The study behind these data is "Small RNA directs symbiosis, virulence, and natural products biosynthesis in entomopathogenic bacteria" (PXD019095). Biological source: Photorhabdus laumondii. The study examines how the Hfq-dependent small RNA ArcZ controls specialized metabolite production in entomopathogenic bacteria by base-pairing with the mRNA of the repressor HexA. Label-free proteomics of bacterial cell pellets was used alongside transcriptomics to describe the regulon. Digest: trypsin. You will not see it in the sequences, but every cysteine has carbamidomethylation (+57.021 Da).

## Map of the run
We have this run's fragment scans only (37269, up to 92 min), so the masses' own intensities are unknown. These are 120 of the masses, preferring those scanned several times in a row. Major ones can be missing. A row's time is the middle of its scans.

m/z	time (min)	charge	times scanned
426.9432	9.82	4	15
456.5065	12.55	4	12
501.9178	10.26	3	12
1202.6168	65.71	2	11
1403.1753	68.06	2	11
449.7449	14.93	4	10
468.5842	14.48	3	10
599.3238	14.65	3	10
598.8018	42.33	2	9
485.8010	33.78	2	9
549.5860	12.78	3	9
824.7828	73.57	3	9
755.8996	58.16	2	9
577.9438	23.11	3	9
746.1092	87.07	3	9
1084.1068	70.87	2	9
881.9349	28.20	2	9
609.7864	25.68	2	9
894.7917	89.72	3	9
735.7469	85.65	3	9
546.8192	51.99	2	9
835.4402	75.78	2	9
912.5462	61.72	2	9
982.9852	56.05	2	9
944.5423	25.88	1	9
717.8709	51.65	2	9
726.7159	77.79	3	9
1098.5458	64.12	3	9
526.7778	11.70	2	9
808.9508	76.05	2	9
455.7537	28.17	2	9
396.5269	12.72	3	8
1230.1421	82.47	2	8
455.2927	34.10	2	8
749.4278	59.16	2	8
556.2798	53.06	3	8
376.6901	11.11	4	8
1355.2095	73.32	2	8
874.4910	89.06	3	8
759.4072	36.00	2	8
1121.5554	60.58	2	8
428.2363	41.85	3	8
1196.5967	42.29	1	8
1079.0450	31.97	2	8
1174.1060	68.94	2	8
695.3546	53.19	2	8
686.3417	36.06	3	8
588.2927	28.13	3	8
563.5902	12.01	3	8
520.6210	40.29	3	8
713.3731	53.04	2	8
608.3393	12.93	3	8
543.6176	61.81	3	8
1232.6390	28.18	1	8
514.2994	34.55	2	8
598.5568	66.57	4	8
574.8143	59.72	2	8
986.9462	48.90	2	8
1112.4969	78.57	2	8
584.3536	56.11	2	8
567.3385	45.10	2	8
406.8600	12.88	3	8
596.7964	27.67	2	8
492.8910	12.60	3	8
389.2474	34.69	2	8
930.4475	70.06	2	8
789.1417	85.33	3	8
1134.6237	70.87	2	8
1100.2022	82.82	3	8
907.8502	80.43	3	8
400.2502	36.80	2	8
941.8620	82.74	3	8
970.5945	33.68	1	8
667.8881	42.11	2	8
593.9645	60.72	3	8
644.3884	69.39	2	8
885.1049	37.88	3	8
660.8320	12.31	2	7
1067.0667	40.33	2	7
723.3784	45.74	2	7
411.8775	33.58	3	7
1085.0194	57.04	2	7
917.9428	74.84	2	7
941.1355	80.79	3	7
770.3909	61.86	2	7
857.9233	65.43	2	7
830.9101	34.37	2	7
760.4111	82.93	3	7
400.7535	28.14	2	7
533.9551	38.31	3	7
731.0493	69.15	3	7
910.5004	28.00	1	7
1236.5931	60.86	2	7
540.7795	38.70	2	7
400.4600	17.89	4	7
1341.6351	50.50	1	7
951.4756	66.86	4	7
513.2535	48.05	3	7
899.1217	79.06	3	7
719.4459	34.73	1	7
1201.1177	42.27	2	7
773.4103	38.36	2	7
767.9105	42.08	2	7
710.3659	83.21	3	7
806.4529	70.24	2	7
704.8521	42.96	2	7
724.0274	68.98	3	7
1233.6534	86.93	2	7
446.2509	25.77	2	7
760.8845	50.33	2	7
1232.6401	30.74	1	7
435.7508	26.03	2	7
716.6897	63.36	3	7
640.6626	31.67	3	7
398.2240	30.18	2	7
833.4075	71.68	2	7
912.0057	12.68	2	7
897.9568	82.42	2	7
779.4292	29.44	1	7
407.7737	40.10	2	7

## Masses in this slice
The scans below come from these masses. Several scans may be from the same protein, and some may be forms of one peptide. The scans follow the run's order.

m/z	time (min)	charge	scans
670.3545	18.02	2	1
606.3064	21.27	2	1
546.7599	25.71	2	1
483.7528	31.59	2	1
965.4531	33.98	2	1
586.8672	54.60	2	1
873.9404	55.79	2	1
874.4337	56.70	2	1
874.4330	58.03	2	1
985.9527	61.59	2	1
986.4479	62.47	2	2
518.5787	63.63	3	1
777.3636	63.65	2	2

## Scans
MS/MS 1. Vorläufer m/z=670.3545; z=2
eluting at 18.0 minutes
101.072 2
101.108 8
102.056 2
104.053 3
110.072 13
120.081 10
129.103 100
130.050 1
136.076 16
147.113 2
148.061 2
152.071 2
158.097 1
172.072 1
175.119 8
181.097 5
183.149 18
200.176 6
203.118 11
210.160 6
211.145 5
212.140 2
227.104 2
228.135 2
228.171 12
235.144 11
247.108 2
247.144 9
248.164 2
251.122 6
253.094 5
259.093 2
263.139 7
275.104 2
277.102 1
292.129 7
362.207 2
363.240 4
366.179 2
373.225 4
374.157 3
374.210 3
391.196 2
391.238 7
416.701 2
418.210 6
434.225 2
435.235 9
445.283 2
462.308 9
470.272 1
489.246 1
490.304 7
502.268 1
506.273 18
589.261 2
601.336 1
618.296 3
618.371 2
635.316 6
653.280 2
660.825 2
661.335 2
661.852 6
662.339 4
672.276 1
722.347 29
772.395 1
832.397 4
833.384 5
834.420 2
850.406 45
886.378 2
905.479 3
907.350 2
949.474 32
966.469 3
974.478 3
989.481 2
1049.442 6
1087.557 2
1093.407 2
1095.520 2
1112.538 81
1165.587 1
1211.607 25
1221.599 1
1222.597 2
Proposed peptide: KVYVQSEAPYR, probability 0.99
Protein: Efflux pump membrane transporter (GPY51_11160, A0A6L9JKQ3)
Matched peaks: 101.072 -> Q immonium, 101.108 -> a1, 102.056 -> E immonium, 136.076 -> Y immonium, 175.119 -> y1, 200.176 -> a2, 210.160 -> b2-H2O, 211.145 -> b2-NH3, 228.135 -> internal VQ, 228.171 -> b2, 235.144 -> internal VY-CO, 263.139 -> internal VY, 362.207 -> internal VYV, 363.240 -> a3, 373.225 -> b3-H2O, 374.210 -> b3-NH3, 391.196 -> internal YVQ, 391.238 -> b3, 416.701 -> y7-H2O 2+, 418.210 -> y3-NH3, 435.235 -> y3, 462.308 -> a4, 489.246 -> y4-NH3, 490.304 -> b4, 506.273 -> y4, 601.336 -> b5-NH3, 635.316 -> y5, 722.347 -> y6, 832.397 -> y7-H2O, 833.384 -> y7-NH3, 850.406 -> y7, 905.479 -> b8, 949.474 -> y8, 1095.520 -> y9-NH3, 1112.538 -> y9, 1165.587 -> b10, 1211.607 -> y10

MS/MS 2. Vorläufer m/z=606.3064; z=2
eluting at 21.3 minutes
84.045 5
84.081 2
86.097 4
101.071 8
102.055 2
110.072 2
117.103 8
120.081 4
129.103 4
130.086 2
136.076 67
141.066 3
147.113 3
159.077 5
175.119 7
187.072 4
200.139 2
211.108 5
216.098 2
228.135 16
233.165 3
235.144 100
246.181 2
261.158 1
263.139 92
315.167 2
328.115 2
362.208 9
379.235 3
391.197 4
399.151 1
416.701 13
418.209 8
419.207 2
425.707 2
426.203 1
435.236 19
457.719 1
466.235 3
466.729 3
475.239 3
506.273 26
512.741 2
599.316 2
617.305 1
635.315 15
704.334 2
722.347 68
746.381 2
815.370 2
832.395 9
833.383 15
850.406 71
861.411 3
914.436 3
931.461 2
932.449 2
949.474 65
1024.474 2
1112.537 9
Against scan 1, the neutral mass is about 128.10 Da lighter. The peaks in common include that scan's y1, y3, y4, y5, y6, y7, y8 and y9. Moved by the same mass: that scan's b3 to 263.139 (b2 here), b4 to 362.208 (b3 here).
Proposed peptide: VYVQSEAPYR, probability 0.99
Protein: Efflux pump membrane transporter (GPY51_11160, A0A6L9JKQ3)
Matched peaks: 84.045 -> E-H2O immonium, 101.071 -> Q immonium, 102.055 -> E immonium, 136.076 -> Y immonium, 175.119 -> y1, 200.139 -> internal VQ-CO, 216.098 -> internal QS, 228.135 -> internal VQ, 235.144 -> a2, 263.139 -> b2, 315.167 -> internal VQS, 362.208 -> b3, 391.197 -> internal YVQ, 416.701 -> y7-H2O 2+, 418.209 -> y3-NH3, 419.207 -> y3-NH3 iso1, 425.707 -> y7 2+, 426.203 -> y7 2+ iso1, 435.236 -> y3, 466.235 -> y8-H2O 2+, 466.729 -> y8-NH3 2+, 475.239 -> y8 2+, 506.273 -> y4, 617.305 -> y5-H2O, 635.315 -> y5, 704.334 -> y6-H2O, 722.347 -> y6, 832.395 -> y7-H2O, 833.383 -> y7-NH3, 850.406 -> y7, 931.461 -> y8-H2O, 932.449 -> y8-NH3, 949.474 -> y8, 1112.537 -> y9

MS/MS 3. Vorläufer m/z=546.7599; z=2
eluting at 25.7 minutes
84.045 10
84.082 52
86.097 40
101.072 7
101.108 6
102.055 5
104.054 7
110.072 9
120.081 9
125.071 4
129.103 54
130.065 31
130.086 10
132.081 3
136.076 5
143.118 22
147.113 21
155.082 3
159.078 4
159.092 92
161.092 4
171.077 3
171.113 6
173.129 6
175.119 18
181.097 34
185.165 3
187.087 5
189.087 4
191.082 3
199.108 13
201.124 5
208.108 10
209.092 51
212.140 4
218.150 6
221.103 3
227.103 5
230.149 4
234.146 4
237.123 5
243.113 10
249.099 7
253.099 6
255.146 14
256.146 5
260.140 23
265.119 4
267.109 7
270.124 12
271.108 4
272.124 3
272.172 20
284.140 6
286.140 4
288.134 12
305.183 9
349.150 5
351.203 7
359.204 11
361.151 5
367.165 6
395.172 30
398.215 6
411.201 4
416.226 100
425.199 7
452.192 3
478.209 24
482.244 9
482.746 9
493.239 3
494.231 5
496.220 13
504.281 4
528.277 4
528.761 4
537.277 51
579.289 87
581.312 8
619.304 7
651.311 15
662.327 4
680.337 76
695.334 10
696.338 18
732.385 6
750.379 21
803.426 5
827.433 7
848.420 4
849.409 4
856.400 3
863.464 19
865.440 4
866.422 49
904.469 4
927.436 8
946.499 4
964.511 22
Proposed peptide: EPWTYGSPR, probability 0.99
Protein: Efflux pump membrane transporter (GPY51_11160, A0A6L9JKQ3)
Matched peaks: 84.045 -> E-H2O immonium, 102.055 -> a1, 136.076 -> Y immonium, 159.092 -> W immonium, 175.119 -> y1, 199.108 -> a2, 209.092 -> b2-H2O, 227.103 -> b2, 237.123 -> internal TY-CO, 255.146 -> y2-NH3, 256.146 -> internal PW-CO, 260.140 -> internal WT-CO, 265.119 -> internal TY, 270.124 -> internal WT-H2O, 272.172 -> y2, 284.140 -> internal PW, 288.134 -> internal WT, 359.204 -> y3, 395.172 -> b3-H2O, 398.215 -> y4-H2O, 416.226 -> y4, 425.199 -> y7-NH3 2+, 496.220 -> b4-H2O, 579.289 -> y5, 662.327 -> y6-H2O, 680.337 -> y6, 866.422 -> y7
Probably co-isolated: TSTALDSLER/2 at m/z 546.78, with 189.087 -> b2, 504.281 -> y4, 619.304 -> y5, 732.385 -> y6, 803.426 -> y7, 904.469 -> y8

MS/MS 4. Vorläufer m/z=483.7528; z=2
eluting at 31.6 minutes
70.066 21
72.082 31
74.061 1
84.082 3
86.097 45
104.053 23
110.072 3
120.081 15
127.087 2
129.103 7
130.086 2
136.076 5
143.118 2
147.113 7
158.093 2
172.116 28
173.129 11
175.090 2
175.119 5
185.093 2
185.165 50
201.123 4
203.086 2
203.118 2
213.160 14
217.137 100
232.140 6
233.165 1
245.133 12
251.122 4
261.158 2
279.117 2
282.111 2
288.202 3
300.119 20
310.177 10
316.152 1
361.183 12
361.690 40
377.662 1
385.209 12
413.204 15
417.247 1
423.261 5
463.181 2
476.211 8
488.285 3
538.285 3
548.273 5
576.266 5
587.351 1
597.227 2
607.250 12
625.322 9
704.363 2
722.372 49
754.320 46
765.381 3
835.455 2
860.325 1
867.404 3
Proposed peptide: MLPSDIYK, probability 0.99
Protein: Efflux pump membrane transporter (GPY51_11160, A0A6L9JKQ3)
Matched peaks: 70.066 -> P immonium, 84.082 -> K-NH3 immonium, 86.097 -> L/I immonium, 104.053 -> M immonium, 129.103 -> y1-H2O, 130.086 -> y1-NH3, 136.076 -> Y immonium, 147.113 -> y1, 185.093 -> internal PS, 217.137 -> a2, 245.133 -> b2, 282.111 -> internal PSD-H2O, 300.119 -> internal PSD, 310.177 -> y2, 316.152 -> internal SDI, 361.690 -> y6 2+, 413.204 -> internal LPSD, 423.261 -> y3, 538.285 -> y4, 576.266 -> internal PSDIY, 625.322 -> y5, 704.363 -> y6-H2O, 722.372 -> y6, 835.455 -> y7

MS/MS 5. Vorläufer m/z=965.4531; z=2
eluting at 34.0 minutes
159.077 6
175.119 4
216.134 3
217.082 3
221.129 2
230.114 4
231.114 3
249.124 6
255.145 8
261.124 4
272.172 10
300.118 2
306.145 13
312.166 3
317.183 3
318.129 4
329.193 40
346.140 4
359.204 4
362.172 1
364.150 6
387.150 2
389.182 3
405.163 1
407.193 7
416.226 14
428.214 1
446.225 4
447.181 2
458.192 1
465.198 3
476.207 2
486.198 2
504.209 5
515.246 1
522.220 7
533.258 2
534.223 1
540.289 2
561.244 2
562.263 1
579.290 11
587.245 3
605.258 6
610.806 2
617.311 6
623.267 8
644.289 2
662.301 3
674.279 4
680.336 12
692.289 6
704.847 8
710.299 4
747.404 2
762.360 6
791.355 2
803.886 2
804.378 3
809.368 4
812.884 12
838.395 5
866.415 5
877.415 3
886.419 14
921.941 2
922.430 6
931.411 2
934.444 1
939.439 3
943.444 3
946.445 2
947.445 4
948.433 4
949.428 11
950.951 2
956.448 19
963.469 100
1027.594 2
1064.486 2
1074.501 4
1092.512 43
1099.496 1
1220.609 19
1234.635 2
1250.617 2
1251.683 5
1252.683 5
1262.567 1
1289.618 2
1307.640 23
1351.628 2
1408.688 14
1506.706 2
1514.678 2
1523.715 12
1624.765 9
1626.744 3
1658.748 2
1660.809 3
Against scan 3, the neutral mass is about 837.39 Da heavier. Shared peaks include scan 3's y1, y2, y3, y4, y5, y6 and y7. Moved by the same mass: that scan's b2 to 1064.486 (b10 here).
Proposed peptide: SAFTDTSKEPWTYGSPR, probability 0.99
Protein: Efflux pump membrane transporter (GPY51_11160, A0A6L9JKQ3)
Matched peaks: 159.077 -> b2, 175.119 -> y1, 216.134 -> internal SK, 217.082 -> internal TD, 221.129 -> internal FT-CO, 231.114 -> internal FT-H2O, 249.124 -> internal FT, 255.145 -> y2-NH3, 272.172 -> y2, 300.118 -> internal TDT-H2O, 306.145 -> b3, 317.183 -> internal TSK, 318.129 -> internal TDT, 346.140 -> internal FTD-H2O, 359.204 -> y3, 364.150 -> internal FTD, 389.182 -> b4-H2O, 405.163 -> internal TDTS, 407.193 -> b4, 416.226 -> y4, 446.225 -> internal TSKE, 465.198 -> internal FTDT, 504.209 -> b5-H2O, 522.220 -> b5, 562.263 -> y5-NH3, 579.290 -> y5, 605.258 -> b6-H2O, 610.806 -> y10 2+, 623.267 -> b6, 680.336 -> y6, 692.289 -> b7-H2O, 704.847 -> y12 2+, 710.299 -> b7, 762.360 -> y13 2+, 803.886 -> y14-H2O 2+, 804.378 -> y14-NH3 2+, 812.884 -> y14 2+, 838.395 -> b8, 866.415 -> y7, 877.415 -> y15-H2O 2+, 886.419 -> y15 2+, 921.941 -> y16 2+, 946.445 -> y8-NH3, 949.428 -> b9-H2O, 956.448 -> parent-H2O 2+, 963.469 -> y8, 1064.486 -> b10, 1074.501 -> y9-H2O, 1092.512 -> y9, 1220.609 -> y10, 1289.618 -> y11-H2O, 1307.640 -> y11, 1351.628 -> b12, 1408.688 -> y12, 1514.678 -> b13, 1523.715 -> y13, 1624.765 -> y14, 1658.748 -> b15

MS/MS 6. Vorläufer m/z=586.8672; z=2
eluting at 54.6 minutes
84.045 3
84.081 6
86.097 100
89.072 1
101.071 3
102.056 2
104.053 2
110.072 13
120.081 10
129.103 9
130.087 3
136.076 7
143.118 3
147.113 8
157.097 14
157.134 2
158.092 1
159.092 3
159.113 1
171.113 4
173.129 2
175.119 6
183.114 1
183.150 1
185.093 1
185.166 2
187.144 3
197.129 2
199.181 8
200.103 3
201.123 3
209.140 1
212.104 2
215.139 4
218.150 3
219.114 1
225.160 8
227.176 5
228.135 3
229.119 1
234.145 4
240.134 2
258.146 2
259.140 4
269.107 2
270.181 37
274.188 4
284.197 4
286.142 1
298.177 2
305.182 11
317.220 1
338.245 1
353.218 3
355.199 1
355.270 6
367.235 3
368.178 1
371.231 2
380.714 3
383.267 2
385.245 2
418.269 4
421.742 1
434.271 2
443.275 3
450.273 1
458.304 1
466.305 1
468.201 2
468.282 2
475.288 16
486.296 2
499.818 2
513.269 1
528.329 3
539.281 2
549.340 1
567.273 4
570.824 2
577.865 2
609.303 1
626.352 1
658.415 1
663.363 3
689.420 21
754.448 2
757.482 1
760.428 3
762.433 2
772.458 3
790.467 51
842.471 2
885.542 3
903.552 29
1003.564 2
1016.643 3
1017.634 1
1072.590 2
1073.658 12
Proposed peptide: VGLLTTIGLSAK, probability 0.99
Protein: Efflux pump membrane transporter (GPY51_11160, A0A6L9JKQ3)
Matched peaks: 84.081 -> K-NH3 immonium, 86.097 -> L/I immonium, 129.103 -> a2, 130.087 -> y1-NH3, 143.118 -> internal GL-CO, 147.113 -> y1, 157.097 -> b2, 171.113 -> internal GL, 187.144 -> internal LT-CO, 197.129 -> internal LT-H2O, 199.181 -> internal LL-CO, 201.123 -> y2-NH3, 215.139 -> internal LT, 218.150 -> y2, 227.176 -> internal LL, 240.134 -> internal GLS-H2O, 258.146 -> internal GLS, 270.181 -> b3, 284.197 -> internal GLL, 305.182 -> y3, 355.270 -> a4, 371.231 -> internal IGLS, 383.267 -> b4, 385.245 -> internal GLLT, 418.269 -> y4, 443.275 -> y9-H2O 2+, 466.305 -> b5-H2O, 475.288 -> y5, 499.818 -> y10-H2O 2+, 528.329 -> y11-H2O 2+, 577.865 -> parent-H2O 2+, 689.420 -> y7, 772.458 -> y8-H2O, 790.467 -> y8, 885.542 -> y9-H2O, 903.552 -> y9, 1016.643 -> y10, 1017.634 -> y10 iso1, 1073.658 -> y11

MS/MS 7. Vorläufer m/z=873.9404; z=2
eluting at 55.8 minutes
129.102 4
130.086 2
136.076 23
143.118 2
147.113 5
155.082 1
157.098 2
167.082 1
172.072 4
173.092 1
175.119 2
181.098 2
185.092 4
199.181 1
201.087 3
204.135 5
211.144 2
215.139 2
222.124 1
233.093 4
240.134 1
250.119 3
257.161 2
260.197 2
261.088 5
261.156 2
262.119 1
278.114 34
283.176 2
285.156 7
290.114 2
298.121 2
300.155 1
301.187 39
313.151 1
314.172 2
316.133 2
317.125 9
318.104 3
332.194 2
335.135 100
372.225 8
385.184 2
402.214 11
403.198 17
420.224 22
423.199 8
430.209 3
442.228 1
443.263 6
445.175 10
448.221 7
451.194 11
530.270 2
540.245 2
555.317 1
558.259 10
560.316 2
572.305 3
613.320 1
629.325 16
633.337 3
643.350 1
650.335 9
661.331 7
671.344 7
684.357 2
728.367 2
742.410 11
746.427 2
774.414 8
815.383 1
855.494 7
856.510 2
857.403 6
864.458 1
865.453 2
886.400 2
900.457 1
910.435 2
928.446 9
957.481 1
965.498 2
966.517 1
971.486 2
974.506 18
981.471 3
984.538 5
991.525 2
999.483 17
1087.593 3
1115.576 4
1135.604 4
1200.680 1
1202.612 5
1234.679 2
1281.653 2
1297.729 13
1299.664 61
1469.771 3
Proposed peptide: YNGLPSMEILGEAAPGK, probability 0.99
Protein: Efflux pump membrane transporter (GPY51_11160, A0A6L9JKQ3)
Matched peaks: 129.102 -> y1-H2O, 130.086 -> y1-NH3, 136.076 -> Y immonium, 147.113 -> y1, 155.082 -> internal PG, 157.098 -> internal PS-CO, 167.082 -> internal PS-H2O, 172.072 -> internal NG, 173.092 -> internal EA-CO, 185.092 -> internal PS, 201.087 -> internal EA, 204.135 -> y2, 211.144 -> internal LP, 240.134 -> internal AAP, 250.119 -> a2, 261.088 -> b2-NH3, 278.114 -> b2, 283.176 -> y3-H2O, 285.156 -> internal NGL, 298.121 -> internal PSM-H2O, 300.155 -> internal LGE, 301.187 -> y3, 316.133 -> internal PSM, 317.125 -> b3-H2O, 335.135 -> b3, 372.225 -> y4, 420.224 -> a4, 430.209 -> b4-H2O, 443.263 -> y5, 445.175 -> internal PSME, 448.221 -> b4, 558.259 -> internal PSMEI, 572.305 -> y6, 629.325 -> y7, 650.335 -> y13 2+, 671.344 -> internal PSMEIL, 742.410 -> y8, 855.494 -> y9, 856.510 -> y9 iso1, 984.538 -> y10, 1115.576 -> y11, 1202.612 -> y12, 1281.653 -> y13-H2O, 1299.664 -> y13, 1469.771 -> y15

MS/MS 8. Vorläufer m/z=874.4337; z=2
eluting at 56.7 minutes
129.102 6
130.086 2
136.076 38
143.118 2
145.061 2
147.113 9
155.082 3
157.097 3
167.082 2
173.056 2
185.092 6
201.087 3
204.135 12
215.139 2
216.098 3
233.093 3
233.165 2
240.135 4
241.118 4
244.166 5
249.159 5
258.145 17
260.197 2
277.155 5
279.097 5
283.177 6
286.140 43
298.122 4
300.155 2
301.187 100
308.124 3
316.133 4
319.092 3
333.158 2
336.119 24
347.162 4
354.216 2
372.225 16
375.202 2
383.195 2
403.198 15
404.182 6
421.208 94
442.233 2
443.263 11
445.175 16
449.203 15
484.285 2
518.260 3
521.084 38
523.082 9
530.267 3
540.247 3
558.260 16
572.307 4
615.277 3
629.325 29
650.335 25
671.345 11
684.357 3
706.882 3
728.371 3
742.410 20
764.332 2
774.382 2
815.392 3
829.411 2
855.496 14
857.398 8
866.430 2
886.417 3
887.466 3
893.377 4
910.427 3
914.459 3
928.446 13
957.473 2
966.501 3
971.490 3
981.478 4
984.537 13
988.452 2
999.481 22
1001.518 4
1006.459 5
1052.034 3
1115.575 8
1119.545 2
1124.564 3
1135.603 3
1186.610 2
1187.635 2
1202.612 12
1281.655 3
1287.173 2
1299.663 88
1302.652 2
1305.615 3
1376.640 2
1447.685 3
Relative to scan 7, the neutral mass is about 0.99 Da heavier. The peaks in common include scan 7's y7, y8, y9, y10, y11, y12, y13 and y13 2+. Shifted by that mass: that scan's b2 to 279.097, b3 to 336.119, b4 to 449.203.
Proposed peptide: YN[Deamidated]GLPSMEILGEAAPGK, probability 0.98
Protein: Efflux pump membrane transporter (GPY51_11160, A0A6L9JKQ3)
Matched peaks: 129.102 -> y1-H2O, 130.086 -> y1-NH3, 136.076 -> Y immonium, 145.061 -> internal N[Deamidated]G-CO, 147.113 -> y1, 155.082 -> internal PG, 157.097 -> internal PS-CO, 167.082 -> internal PS-H2O, 173.056 -> internal N[Deamidated]G, 185.092 -> internal PS, 201.087 -> internal EA, 204.135 -> y2, 240.135 -> internal AAP, 279.097 -> b2, 283.177 -> y3-H2O, 286.140 -> internal N[Deamidated]GL, 298.122 -> internal PSM-H2O, 300.155 -> internal LGE, 301.187 -> y3, 308.124 -> a3, 316.133 -> internal PSM, 319.092 -> b3-NH3, 336.119 -> b3, 354.216 -> y4-H2O, 372.225 -> y4, 383.195 -> internal N[Deamidated]GLP, 421.208 -> a4, 443.263 -> y5, 445.175 -> internal PSME, 449.203 -> b4, 558.260 -> internal PSMEI, 572.307 -> y6, 615.277 -> b6-H2O, 629.325 -> y7, 650.335 -> y13 2+, 671.345 -> internal PSMEIL, 706.882 -> y14 2+, 742.410 -> y8, 764.332 -> b7, 855.496 -> y9, 893.377 -> b8, 984.537 -> y10, 988.452 -> b9-H2O, 1006.459 -> b9, 1115.575 -> y11, 1119.545 -> b10, 1202.612 -> y12, 1281.655 -> y13-H2O, 1299.663 -> y13, 1305.615 -> b12, 1376.640 -> b13, 1447.685 -> b14

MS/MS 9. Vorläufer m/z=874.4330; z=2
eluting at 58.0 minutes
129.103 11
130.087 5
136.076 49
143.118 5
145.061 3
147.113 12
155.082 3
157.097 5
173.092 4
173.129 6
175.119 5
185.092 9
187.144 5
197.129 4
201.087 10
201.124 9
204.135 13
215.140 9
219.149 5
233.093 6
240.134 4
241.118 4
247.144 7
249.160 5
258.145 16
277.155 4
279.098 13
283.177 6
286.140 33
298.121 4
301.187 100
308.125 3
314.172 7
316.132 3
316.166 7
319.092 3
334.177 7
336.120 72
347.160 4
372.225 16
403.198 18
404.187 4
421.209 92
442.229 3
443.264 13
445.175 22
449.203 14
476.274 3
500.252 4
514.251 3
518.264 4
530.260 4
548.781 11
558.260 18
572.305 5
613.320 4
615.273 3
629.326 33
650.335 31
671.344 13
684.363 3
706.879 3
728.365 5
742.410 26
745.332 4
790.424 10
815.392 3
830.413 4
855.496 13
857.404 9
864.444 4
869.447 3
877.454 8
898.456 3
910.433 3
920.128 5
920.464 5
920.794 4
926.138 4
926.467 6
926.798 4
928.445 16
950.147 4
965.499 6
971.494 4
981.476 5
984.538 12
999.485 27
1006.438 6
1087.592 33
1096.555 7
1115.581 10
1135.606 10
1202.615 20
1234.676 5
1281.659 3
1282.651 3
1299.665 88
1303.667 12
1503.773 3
The same precursor as scan 8. Shared peaks include that scan's y8, y9, y10, y11, y12, y13, y13 2+ and y14 2+.
Proposed peptide: YN[Deamidated]GLPSMEILGEAAPGK, probability 0.98
Protein: Efflux pump membrane transporter (GPY51_11160, A0A6L9JKQ3)
Matched peaks: 129.103 -> y1-H2O, 130.087 -> y1-NH3, 136.076 -> Y immonium, 147.113 -> y1, 155.082 -> internal PG, 157.097 -> internal PS-CO, 173.092 -> internal EA-CO, 185.092 -> internal PS, 201.087 -> internal EA, 204.135 -> y2, 240.134 -> internal AAP, 279.098 -> b2, 283.177 -> y3-H2O, 286.140 -> internal N[Deamidated]GL, 298.121 -> internal PSM-H2O, 301.187 -> y3, 308.125 -> a3, 316.132 -> internal PSM, 319.092 -> b3-NH3, 336.120 -> b3, 372.225 -> y4, 421.209 -> a4, 443.264 -> y5, 445.175 -> internal PSME, 449.203 -> b4, 558.260 -> internal PSMEI, 572.305 -> y6, 615.273 -> b6-H2O, 629.326 -> y7, 650.335 -> y13 2+, 671.344 -> internal PSMEIL, 706.879 -> y14 2+, 742.410 -> y8, 855.496 -> y9, 984.538 -> y10, 1115.581 -> y11, 1202.615 -> y12, 1281.659 -> y13-H2O, 1282.651 -> y13-H2O iso1, 1299.665 -> y13

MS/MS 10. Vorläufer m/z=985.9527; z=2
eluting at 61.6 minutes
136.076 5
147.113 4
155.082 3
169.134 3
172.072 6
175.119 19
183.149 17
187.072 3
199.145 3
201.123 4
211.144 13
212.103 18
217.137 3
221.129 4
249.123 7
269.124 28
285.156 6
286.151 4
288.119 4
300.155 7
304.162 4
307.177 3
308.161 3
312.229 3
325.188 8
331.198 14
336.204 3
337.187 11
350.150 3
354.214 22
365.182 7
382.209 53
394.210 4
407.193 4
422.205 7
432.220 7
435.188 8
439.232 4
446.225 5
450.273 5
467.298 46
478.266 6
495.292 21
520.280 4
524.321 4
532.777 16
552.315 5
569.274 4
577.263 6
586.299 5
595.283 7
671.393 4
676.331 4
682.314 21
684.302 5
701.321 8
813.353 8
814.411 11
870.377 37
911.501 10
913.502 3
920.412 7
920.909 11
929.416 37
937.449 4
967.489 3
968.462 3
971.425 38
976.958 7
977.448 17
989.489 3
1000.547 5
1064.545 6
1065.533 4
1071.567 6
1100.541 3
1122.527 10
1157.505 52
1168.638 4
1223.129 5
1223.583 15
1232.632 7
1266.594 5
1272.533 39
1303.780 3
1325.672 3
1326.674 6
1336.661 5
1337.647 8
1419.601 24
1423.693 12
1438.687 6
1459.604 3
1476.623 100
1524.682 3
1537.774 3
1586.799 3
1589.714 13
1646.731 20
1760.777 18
Proposed peptide: LPNGIGFDWTGMSYQER, probability 0.90
Protein: Efflux pump membrane transporter (GPY51_11160, A0A6L9JKQ3)
Matched peaks: 136.076 -> Y immonium, 172.072 -> internal NG, 175.119 -> y1, 183.149 -> a2, 211.144 -> b2, 212.103 -> internal PN, 269.124 -> internal PNG, 285.156 -> internal NGI, 286.151 -> y2-H2O, 304.162 -> y2, 307.177 -> b3-H2O, 308.161 -> b3-NH3, 325.188 -> b3, 354.214 -> a4, 365.182 -> b4-NH3, 382.209 -> b4, 432.220 -> y3, 439.232 -> internal PNGIG, 467.298 -> a5, 478.266 -> b5-NH3, 495.292 -> b5, 524.321 -> a6, 552.315 -> b6, 586.299 -> internal PNGIGF, 595.283 -> y4, 682.314 -> y5, 813.353 -> y6, 814.411 -> b8, 870.377 -> y7, 920.412 -> y16-H2O 2+, 920.909 -> y16-NH3 2+, 929.416 -> y16 2+, 971.425 -> y8, 976.958 -> parent-H2O 2+, 977.448 -> parent-NH3 2+, 1157.505 -> y9, 1272.533 -> y10, 1419.601 -> y11, 1459.604 -> y12-NH3, 1476.623 -> y12, 1589.714 -> y13, 1646.731 -> y14, 1760.777 -> y15

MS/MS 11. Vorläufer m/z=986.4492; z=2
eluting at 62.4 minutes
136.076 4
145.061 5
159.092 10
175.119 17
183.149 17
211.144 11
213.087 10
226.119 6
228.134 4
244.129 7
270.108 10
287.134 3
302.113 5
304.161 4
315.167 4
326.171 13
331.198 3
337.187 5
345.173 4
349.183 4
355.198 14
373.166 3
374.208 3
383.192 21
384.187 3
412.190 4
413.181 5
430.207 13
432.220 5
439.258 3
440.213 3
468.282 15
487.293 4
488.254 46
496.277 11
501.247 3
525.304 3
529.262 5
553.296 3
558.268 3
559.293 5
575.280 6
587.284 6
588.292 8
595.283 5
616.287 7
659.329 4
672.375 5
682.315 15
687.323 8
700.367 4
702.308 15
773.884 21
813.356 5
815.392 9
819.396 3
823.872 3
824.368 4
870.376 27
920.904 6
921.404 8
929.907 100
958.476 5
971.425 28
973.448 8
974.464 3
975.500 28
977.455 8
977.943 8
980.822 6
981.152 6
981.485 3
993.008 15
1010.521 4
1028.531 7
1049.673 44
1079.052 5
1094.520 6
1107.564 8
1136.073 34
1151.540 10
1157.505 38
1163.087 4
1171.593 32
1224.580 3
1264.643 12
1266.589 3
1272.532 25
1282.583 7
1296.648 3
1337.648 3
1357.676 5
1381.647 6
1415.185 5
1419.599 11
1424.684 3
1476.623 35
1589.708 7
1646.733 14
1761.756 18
Relative to scan 10, this peptide measures about 0.99 Da heavier. The peaks in common include scan 10's y7, y8, y9, y10, y11, y12, y13 and y14. Moved by the same mass: that scan's b4 to 383.192, b5 to 496.277, b6 to 553.296, b8 to 815.392, y15 to 1761.756.
Proposed peptide: LPN[Deamidated]GIGFDWTGMSYQER, probability 0.99
Protein: Efflux pump membrane transporter (GPY51_11160, A0A6L9JKQ3)
Matched peaks: 136.076 -> Y immonium, 159.092 -> W immonium, 175.119 -> y1, 183.149 -> a2, 211.144 -> b2, 213.087 -> internal PN[Deamidated], 228.134 -> internal GIG, 270.108 -> internal PN[Deamidated]G, 287.134 -> y2-NH3, 302.113 -> internal DW, 304.161 -> y2, 326.171 -> b3, 355.198 -> a4, 383.192 -> b4, 432.220 -> y3, 440.213 -> internal PN[Deamidated]GIG, 468.282 -> a5, 496.277 -> b5, 525.304 -> a6, 553.296 -> b6, 587.284 -> internal PN[Deamidated]GIGF, 595.283 -> y4, 672.375 -> a7, 682.315 -> y5, 700.367 -> b7, 813.356 -> y6, 815.392 -> b8, 823.872 -> y14 2+, 824.368 -> y14 2+ iso1, 870.376 -> y7, 920.904 -> y16-H2O 2+, 921.404 -> y16-H2O 2+ iso1, 929.907 -> y16 2+, 971.425 -> y8, 977.943 -> parent-NH3 2+, 1157.505 -> y9, 1272.532 -> y10, 1419.599 -> y11, 1476.623 -> y12, 1589.708 -> y13, 1646.733 -> y14, 1761.756 -> y15

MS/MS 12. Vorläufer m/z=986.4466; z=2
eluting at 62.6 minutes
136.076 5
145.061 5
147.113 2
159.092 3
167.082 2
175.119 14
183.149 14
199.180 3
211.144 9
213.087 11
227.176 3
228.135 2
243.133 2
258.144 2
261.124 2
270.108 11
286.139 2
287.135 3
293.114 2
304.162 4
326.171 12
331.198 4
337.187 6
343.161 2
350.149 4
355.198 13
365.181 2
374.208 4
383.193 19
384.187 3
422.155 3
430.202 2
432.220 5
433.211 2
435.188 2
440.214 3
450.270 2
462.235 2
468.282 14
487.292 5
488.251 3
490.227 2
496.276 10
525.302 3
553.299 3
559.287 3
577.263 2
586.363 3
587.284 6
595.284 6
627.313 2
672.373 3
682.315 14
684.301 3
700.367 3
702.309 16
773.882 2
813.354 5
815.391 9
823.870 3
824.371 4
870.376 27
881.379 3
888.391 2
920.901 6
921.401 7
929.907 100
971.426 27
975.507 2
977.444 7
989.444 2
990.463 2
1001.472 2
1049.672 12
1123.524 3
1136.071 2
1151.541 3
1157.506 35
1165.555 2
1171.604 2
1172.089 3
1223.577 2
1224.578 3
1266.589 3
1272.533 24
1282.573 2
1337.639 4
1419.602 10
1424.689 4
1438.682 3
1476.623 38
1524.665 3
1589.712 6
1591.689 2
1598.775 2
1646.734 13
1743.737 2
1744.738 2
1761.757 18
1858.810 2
The same precursor as scan 11 and at about the same time. Shared peaks include scan 11's y10, y11, y12, y13, y14, y14 2+, y15 and y16 2+.
Proposed peptide: LPN[Deamidated]GIGFDWTGMSYQER, probability 0.99
Protein: Efflux pump membrane transporter (GPY51_11160, A0A6L9JKQ3)
Matched peaks: 136.076 -> Y immonium, 159.092 -> W immonium, 175.119 -> y1, 183.149 -> a2, 211.144 -> b2, 213.087 -> internal PN[Deamidated], 228.135 -> internal GIG, 270.108 -> internal PN[Deamidated]G, 286.139 -> internal N[Deamidated]GI, 287.135 -> y2-NH3, 304.162 -> y2, 326.171 -> b3, 343.161 -> internal N[Deamidated]GIG, 355.198 -> a4, 365.181 -> b4-H2O, 383.193 -> b4, 432.220 -> y3, 433.211 -> internal IGFD, 440.214 -> internal PN[Deamidated]GIG, 468.282 -> a5, 496.276 -> b5, 525.302 -> a6, 553.299 -> b6, 587.284 -> internal PN[Deamidated]GIGF, 595.284 -> y4, 672.373 -> a7, 682.315 -> y5, 700.367 -> b7, 813.354 -> y6, 815.391 -> b8, 823.870 -> y14 2+, 824.371 -> y14 2+ iso1, 870.376 -> y7, 881.379 -> y15 2+, 920.901 -> y16-H2O 2+, 921.401 -> y16-NH3 2+, 929.907 -> y16 2+, 971.426 -> y8, 977.444 -> parent-H2O 2+, 1001.472 -> b9, 1157.506 -> y9, 1272.533 -> y10, 1419.602 -> y11, 1476.623 -> y12, 1589.712 -> y13, 1646.734 -> y14, 1743.737 -> y15-H2O, 1744.738 -> y15-NH3, 1761.757 -> y15, 1858.810 -> y16

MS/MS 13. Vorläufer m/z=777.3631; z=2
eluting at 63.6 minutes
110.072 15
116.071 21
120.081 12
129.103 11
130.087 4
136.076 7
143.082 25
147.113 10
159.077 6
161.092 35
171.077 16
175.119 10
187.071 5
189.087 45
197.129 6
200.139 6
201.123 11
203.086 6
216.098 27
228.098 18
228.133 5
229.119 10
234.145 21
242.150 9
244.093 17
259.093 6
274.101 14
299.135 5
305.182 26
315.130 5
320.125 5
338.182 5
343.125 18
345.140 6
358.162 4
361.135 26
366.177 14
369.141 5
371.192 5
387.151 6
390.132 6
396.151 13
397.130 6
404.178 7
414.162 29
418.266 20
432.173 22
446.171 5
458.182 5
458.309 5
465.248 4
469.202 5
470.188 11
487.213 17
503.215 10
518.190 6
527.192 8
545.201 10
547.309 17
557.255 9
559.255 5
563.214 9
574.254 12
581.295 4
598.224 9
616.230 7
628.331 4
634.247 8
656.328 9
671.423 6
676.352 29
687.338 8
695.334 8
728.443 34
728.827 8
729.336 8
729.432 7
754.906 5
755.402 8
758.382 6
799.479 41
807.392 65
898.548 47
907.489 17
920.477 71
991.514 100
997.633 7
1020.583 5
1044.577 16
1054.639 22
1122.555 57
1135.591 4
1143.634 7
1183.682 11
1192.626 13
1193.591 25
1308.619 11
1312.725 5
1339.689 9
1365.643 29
Proposed peptide: STGDAMALMEELASK, probability 0.99
Protein: Efflux pump membrane transporter (GPY51_11160, A0A6L9JKQ3)
Matched peaks: 129.103 -> y1-H2O, 130.087 -> y1-NH3, 147.113 -> y1, 159.077 -> internal TG, 161.092 -> a2, 171.077 -> b2-H2O, 187.071 -> internal DA, 189.087 -> b2, 203.086 -> internal AM, 228.098 -> b3-H2O, 234.145 -> y2, 244.093 -> internal GDA, 259.093 -> internal EE, 274.101 -> internal TGD, 305.182 -> y3, 343.125 -> b4-H2O, 345.140 -> internal TGDA, 361.135 -> b4, 390.132 -> internal MEE, 404.178 -> a5, 414.162 -> b5-H2O, 418.266 -> y4, 432.173 -> b5, 503.215 -> internal LMEE, 545.201 -> b6-H2O, 547.309 -> y5, 563.214 -> b6, 634.247 -> b7, 676.352 -> y6, 807.392 -> y7, 920.477 -> y8, 991.514 -> y9, 1122.555 -> y10, 1193.591 -> y11, 1308.619 -> y12, 1365.643 -> y13
Probably co-isolated: AAVEEGVVAGGGVALVR/2 at m/z 777.44, with 143.082 -> b2, 175.119 -> y1, 242.150 -> b3, 371.192 -> b4, 458.309 -> y4, 557.255 -> b6, 656.328 -> b7, 671.423 -> y7, 728.443 -> y8, 755.402 -> b8, 799.479 -> y9, 898.548 -> y10, 1054.639 -> y12, 1183.682 -> y13, 1312.725 -> y14

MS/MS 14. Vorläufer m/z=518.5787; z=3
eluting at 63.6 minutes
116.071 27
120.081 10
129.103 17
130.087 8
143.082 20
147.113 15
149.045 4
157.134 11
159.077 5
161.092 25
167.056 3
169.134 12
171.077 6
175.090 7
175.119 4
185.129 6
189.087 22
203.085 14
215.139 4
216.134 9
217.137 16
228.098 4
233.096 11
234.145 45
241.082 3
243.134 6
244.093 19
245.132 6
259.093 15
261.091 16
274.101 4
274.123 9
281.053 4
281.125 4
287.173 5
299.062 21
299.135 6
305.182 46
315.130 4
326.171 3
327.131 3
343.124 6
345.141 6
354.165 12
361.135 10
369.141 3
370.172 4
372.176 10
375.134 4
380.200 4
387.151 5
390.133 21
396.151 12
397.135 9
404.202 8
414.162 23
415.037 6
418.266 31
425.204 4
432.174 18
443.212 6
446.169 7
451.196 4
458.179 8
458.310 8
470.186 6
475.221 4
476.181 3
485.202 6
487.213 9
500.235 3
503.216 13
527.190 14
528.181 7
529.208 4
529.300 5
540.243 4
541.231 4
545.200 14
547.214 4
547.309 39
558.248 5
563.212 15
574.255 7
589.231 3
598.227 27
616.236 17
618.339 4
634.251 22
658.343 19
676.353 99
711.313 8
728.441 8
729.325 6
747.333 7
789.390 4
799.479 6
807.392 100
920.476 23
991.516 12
Same neutral mass as scan 13, at another charge and at about the same time. Recurring here: that scan's y2, y3, y4, y5, y6, y7, y8 and y9.
Proposed peptide: STGDAMALMEELASK, probability 0.99
Protein: Efflux pump membrane transporter (GPY51_11160, A0A6L9JKQ3)
Matched peaks: 129.103 -> y1-H2O, 130.087 -> y1-NH3, 147.113 -> y1, 157.134 -> internal AL-CO, 159.077 -> internal TG, 161.092 -> a2, 171.077 -> b2-H2O, 175.090 -> internal AM-CO, 185.129 -> internal AL, 189.087 -> b2, 203.085 -> internal AM, 215.139 -> internal EL-CO, 216.134 -> y2-H2O, 217.137 -> internal LM-CO, 228.098 -> b3-H2O, 233.096 -> internal ME-CO, 234.145 -> y2, 241.082 -> internal EE-H2O, 243.134 -> internal EL, 244.093 -> internal GDA, 245.132 -> internal LM, 259.093 -> internal EE, 261.091 -> internal ME, 274.101 -> internal TGD, 274.123 -> internal AMA, 287.173 -> y3-H2O, 305.182 -> y3, 343.124 -> b4-H2O, 345.141 -> internal TGDA, 354.165 -> internal EEL-H2O, 361.135 -> b4, 372.176 -> internal EEL, 375.134 -> internal GDAM, 390.133 -> internal MEE, 404.202 -> y7 2+, 414.162 -> b5-H2O, 418.266 -> y4, 432.174 -> b5, 443.212 -> internal EELA, 503.216 -> internal LMEE, 529.300 -> y5-H2O, 545.200 -> b6-H2O, 547.309 -> y5, 563.212 -> b6, 616.236 -> b7-H2O, 634.251 -> b7, 658.343 -> y6-H2O, 676.353 -> y6, 729.325 -> b8-H2O, 747.333 -> b8, 807.392 -> y7, 920.476 -> y8, 991.516 -> y9

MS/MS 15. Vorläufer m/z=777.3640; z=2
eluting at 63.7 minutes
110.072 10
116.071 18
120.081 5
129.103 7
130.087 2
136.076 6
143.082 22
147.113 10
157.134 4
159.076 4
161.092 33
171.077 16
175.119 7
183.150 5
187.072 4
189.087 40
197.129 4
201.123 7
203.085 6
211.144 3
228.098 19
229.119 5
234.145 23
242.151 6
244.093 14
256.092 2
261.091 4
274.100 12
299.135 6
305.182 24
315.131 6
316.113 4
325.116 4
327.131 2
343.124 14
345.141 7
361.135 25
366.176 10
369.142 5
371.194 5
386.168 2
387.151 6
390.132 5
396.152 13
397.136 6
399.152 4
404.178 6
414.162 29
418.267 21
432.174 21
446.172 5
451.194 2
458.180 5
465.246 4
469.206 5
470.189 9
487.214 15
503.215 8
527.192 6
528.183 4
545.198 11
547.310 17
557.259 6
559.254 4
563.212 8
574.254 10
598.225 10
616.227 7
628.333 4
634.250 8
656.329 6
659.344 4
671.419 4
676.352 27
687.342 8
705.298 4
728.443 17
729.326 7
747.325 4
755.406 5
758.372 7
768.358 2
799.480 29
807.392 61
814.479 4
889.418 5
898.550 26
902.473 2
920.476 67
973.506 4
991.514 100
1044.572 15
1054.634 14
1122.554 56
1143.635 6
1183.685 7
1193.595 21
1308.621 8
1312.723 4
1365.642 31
The same neutral mass as scan 14, at another charge and at about the same time. The peaks in common include that scan's y2, y3, y4, y5, y6, y7, y8 and y9.
Proposed peptide: STGDAMALMEELASK, probability 0.99
Protein: Efflux pump membrane transporter (GPY51_11160, A0A6L9JKQ3)
Matched peaks: 129.103 -> y1-H2O, 130.087 -> y1-NH3, 147.113 -> y1, 159.076 -> internal TG, 161.092 -> a2, 171.077 -> b2-H2O, 187.072 -> internal DA, 189.087 -> b2, 203.085 -> internal AM, 228.098 -> b3-H2O, 234.145 -> y2, 244.093 -> internal GDA, 256.092 -> internal TGD-H2O, 261.091 -> internal ME, 274.100 -> internal TGD, 305.182 -> y3, 343.124 -> b4-H2O, 345.141 -> internal TGDA, 361.135 -> b4, 390.132 -> internal MEE, 404.178 -> a5, 414.162 -> b5-H2O, 418.267 -> y4, 432.174 -> b5, 503.215 -> internal LMEE, 545.198 -> b6-H2O, 547.310 -> y5, 563.212 -> b6, 634.250 -> b7, 676.352 -> y6, 729.326 -> b8-H2O, 768.358 -> parent-H2O 2+, 807.392 -> y7, 902.473 -> y8-H2O, 920.476 -> y8, 973.506 -> y9-H2O, 991.514 -> y9, 1122.554 -> y10, 1193.595 -> y11, 1308.621 -> y12, 1365.642 -> y13
Probably co-isolated: AAVEEGVVAGGGVALVR/2 at m/z 777.44, with 143.082 -> b2, 175.119 -> y1, 242.151 -> b3, 371.194 -> b4, 557.259 -> b6, 656.329 -> b7, 671.419 -> y7, 728.443 -> y8, 799.480 -> y9, 898.550 -> y10, 1054.634 -> y12, 1183.685 -> y13, 1312.723 -> y14

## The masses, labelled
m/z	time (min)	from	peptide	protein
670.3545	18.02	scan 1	KVYVQSEAPYR	Efflux pump membrane transporter (A0A6L9JKQ3)
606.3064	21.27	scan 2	VYVQSEAPYR	Efflux pump membrane transporter (A0A6L9JKQ3)
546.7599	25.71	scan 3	EPWTYGSPR	Efflux pump membrane transporter (A0A6L9JKQ3)
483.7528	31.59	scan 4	MLPSDIYK	Efflux pump membrane transporter (A0A6L9JKQ3)
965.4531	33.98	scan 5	SAFTDTSKEPWTYGSPR	Efflux pump membrane transporter (A0A6L9JKQ3)
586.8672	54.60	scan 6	VGLLTTIGLSAK	Efflux pump membrane transporter (A0A6L9JKQ3)
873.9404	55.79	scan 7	YNGLPSMEILGEAAPGK	Efflux pump membrane transporter (A0A6L9JKQ3)
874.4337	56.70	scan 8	YN[Deamidated]GLPSMEILGEAAPGK	Efflux pump membrane transporter (A0A6L9JKQ3)
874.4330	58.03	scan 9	YN[Deamidated]GLPSMEILGEAAPGK	Efflux pump membrane transporter (A0A6L9JKQ3)
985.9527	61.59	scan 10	LPNGIGFDWTGMSYQER	Efflux pump membrane transporter (A0A6L9JKQ3)
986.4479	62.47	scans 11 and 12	LPN[Deamidated]GIGFDWTGMSYQER	Efflux pump membrane transporter (A0A6L9JKQ3)
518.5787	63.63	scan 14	STGDAMALMEELASK	Efflux pump membrane transporter (A0A6L9JKQ3)
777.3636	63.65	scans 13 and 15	STGDAMALMEELASK	Efflux pump membrane transporter (A0A6L9JKQ3)

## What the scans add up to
- Scans 1, 2, 3, 4, 5, 6, 7, 8, 9, 10, 11, 12, 13, 14 and 15: 9 peptides of Efflux pump membrane transporter (GPY51_11160, A0A6L9JKQ3). These scans cover residues 769-787, 801-817, 821-869 and 931-942 of its 1049 residues.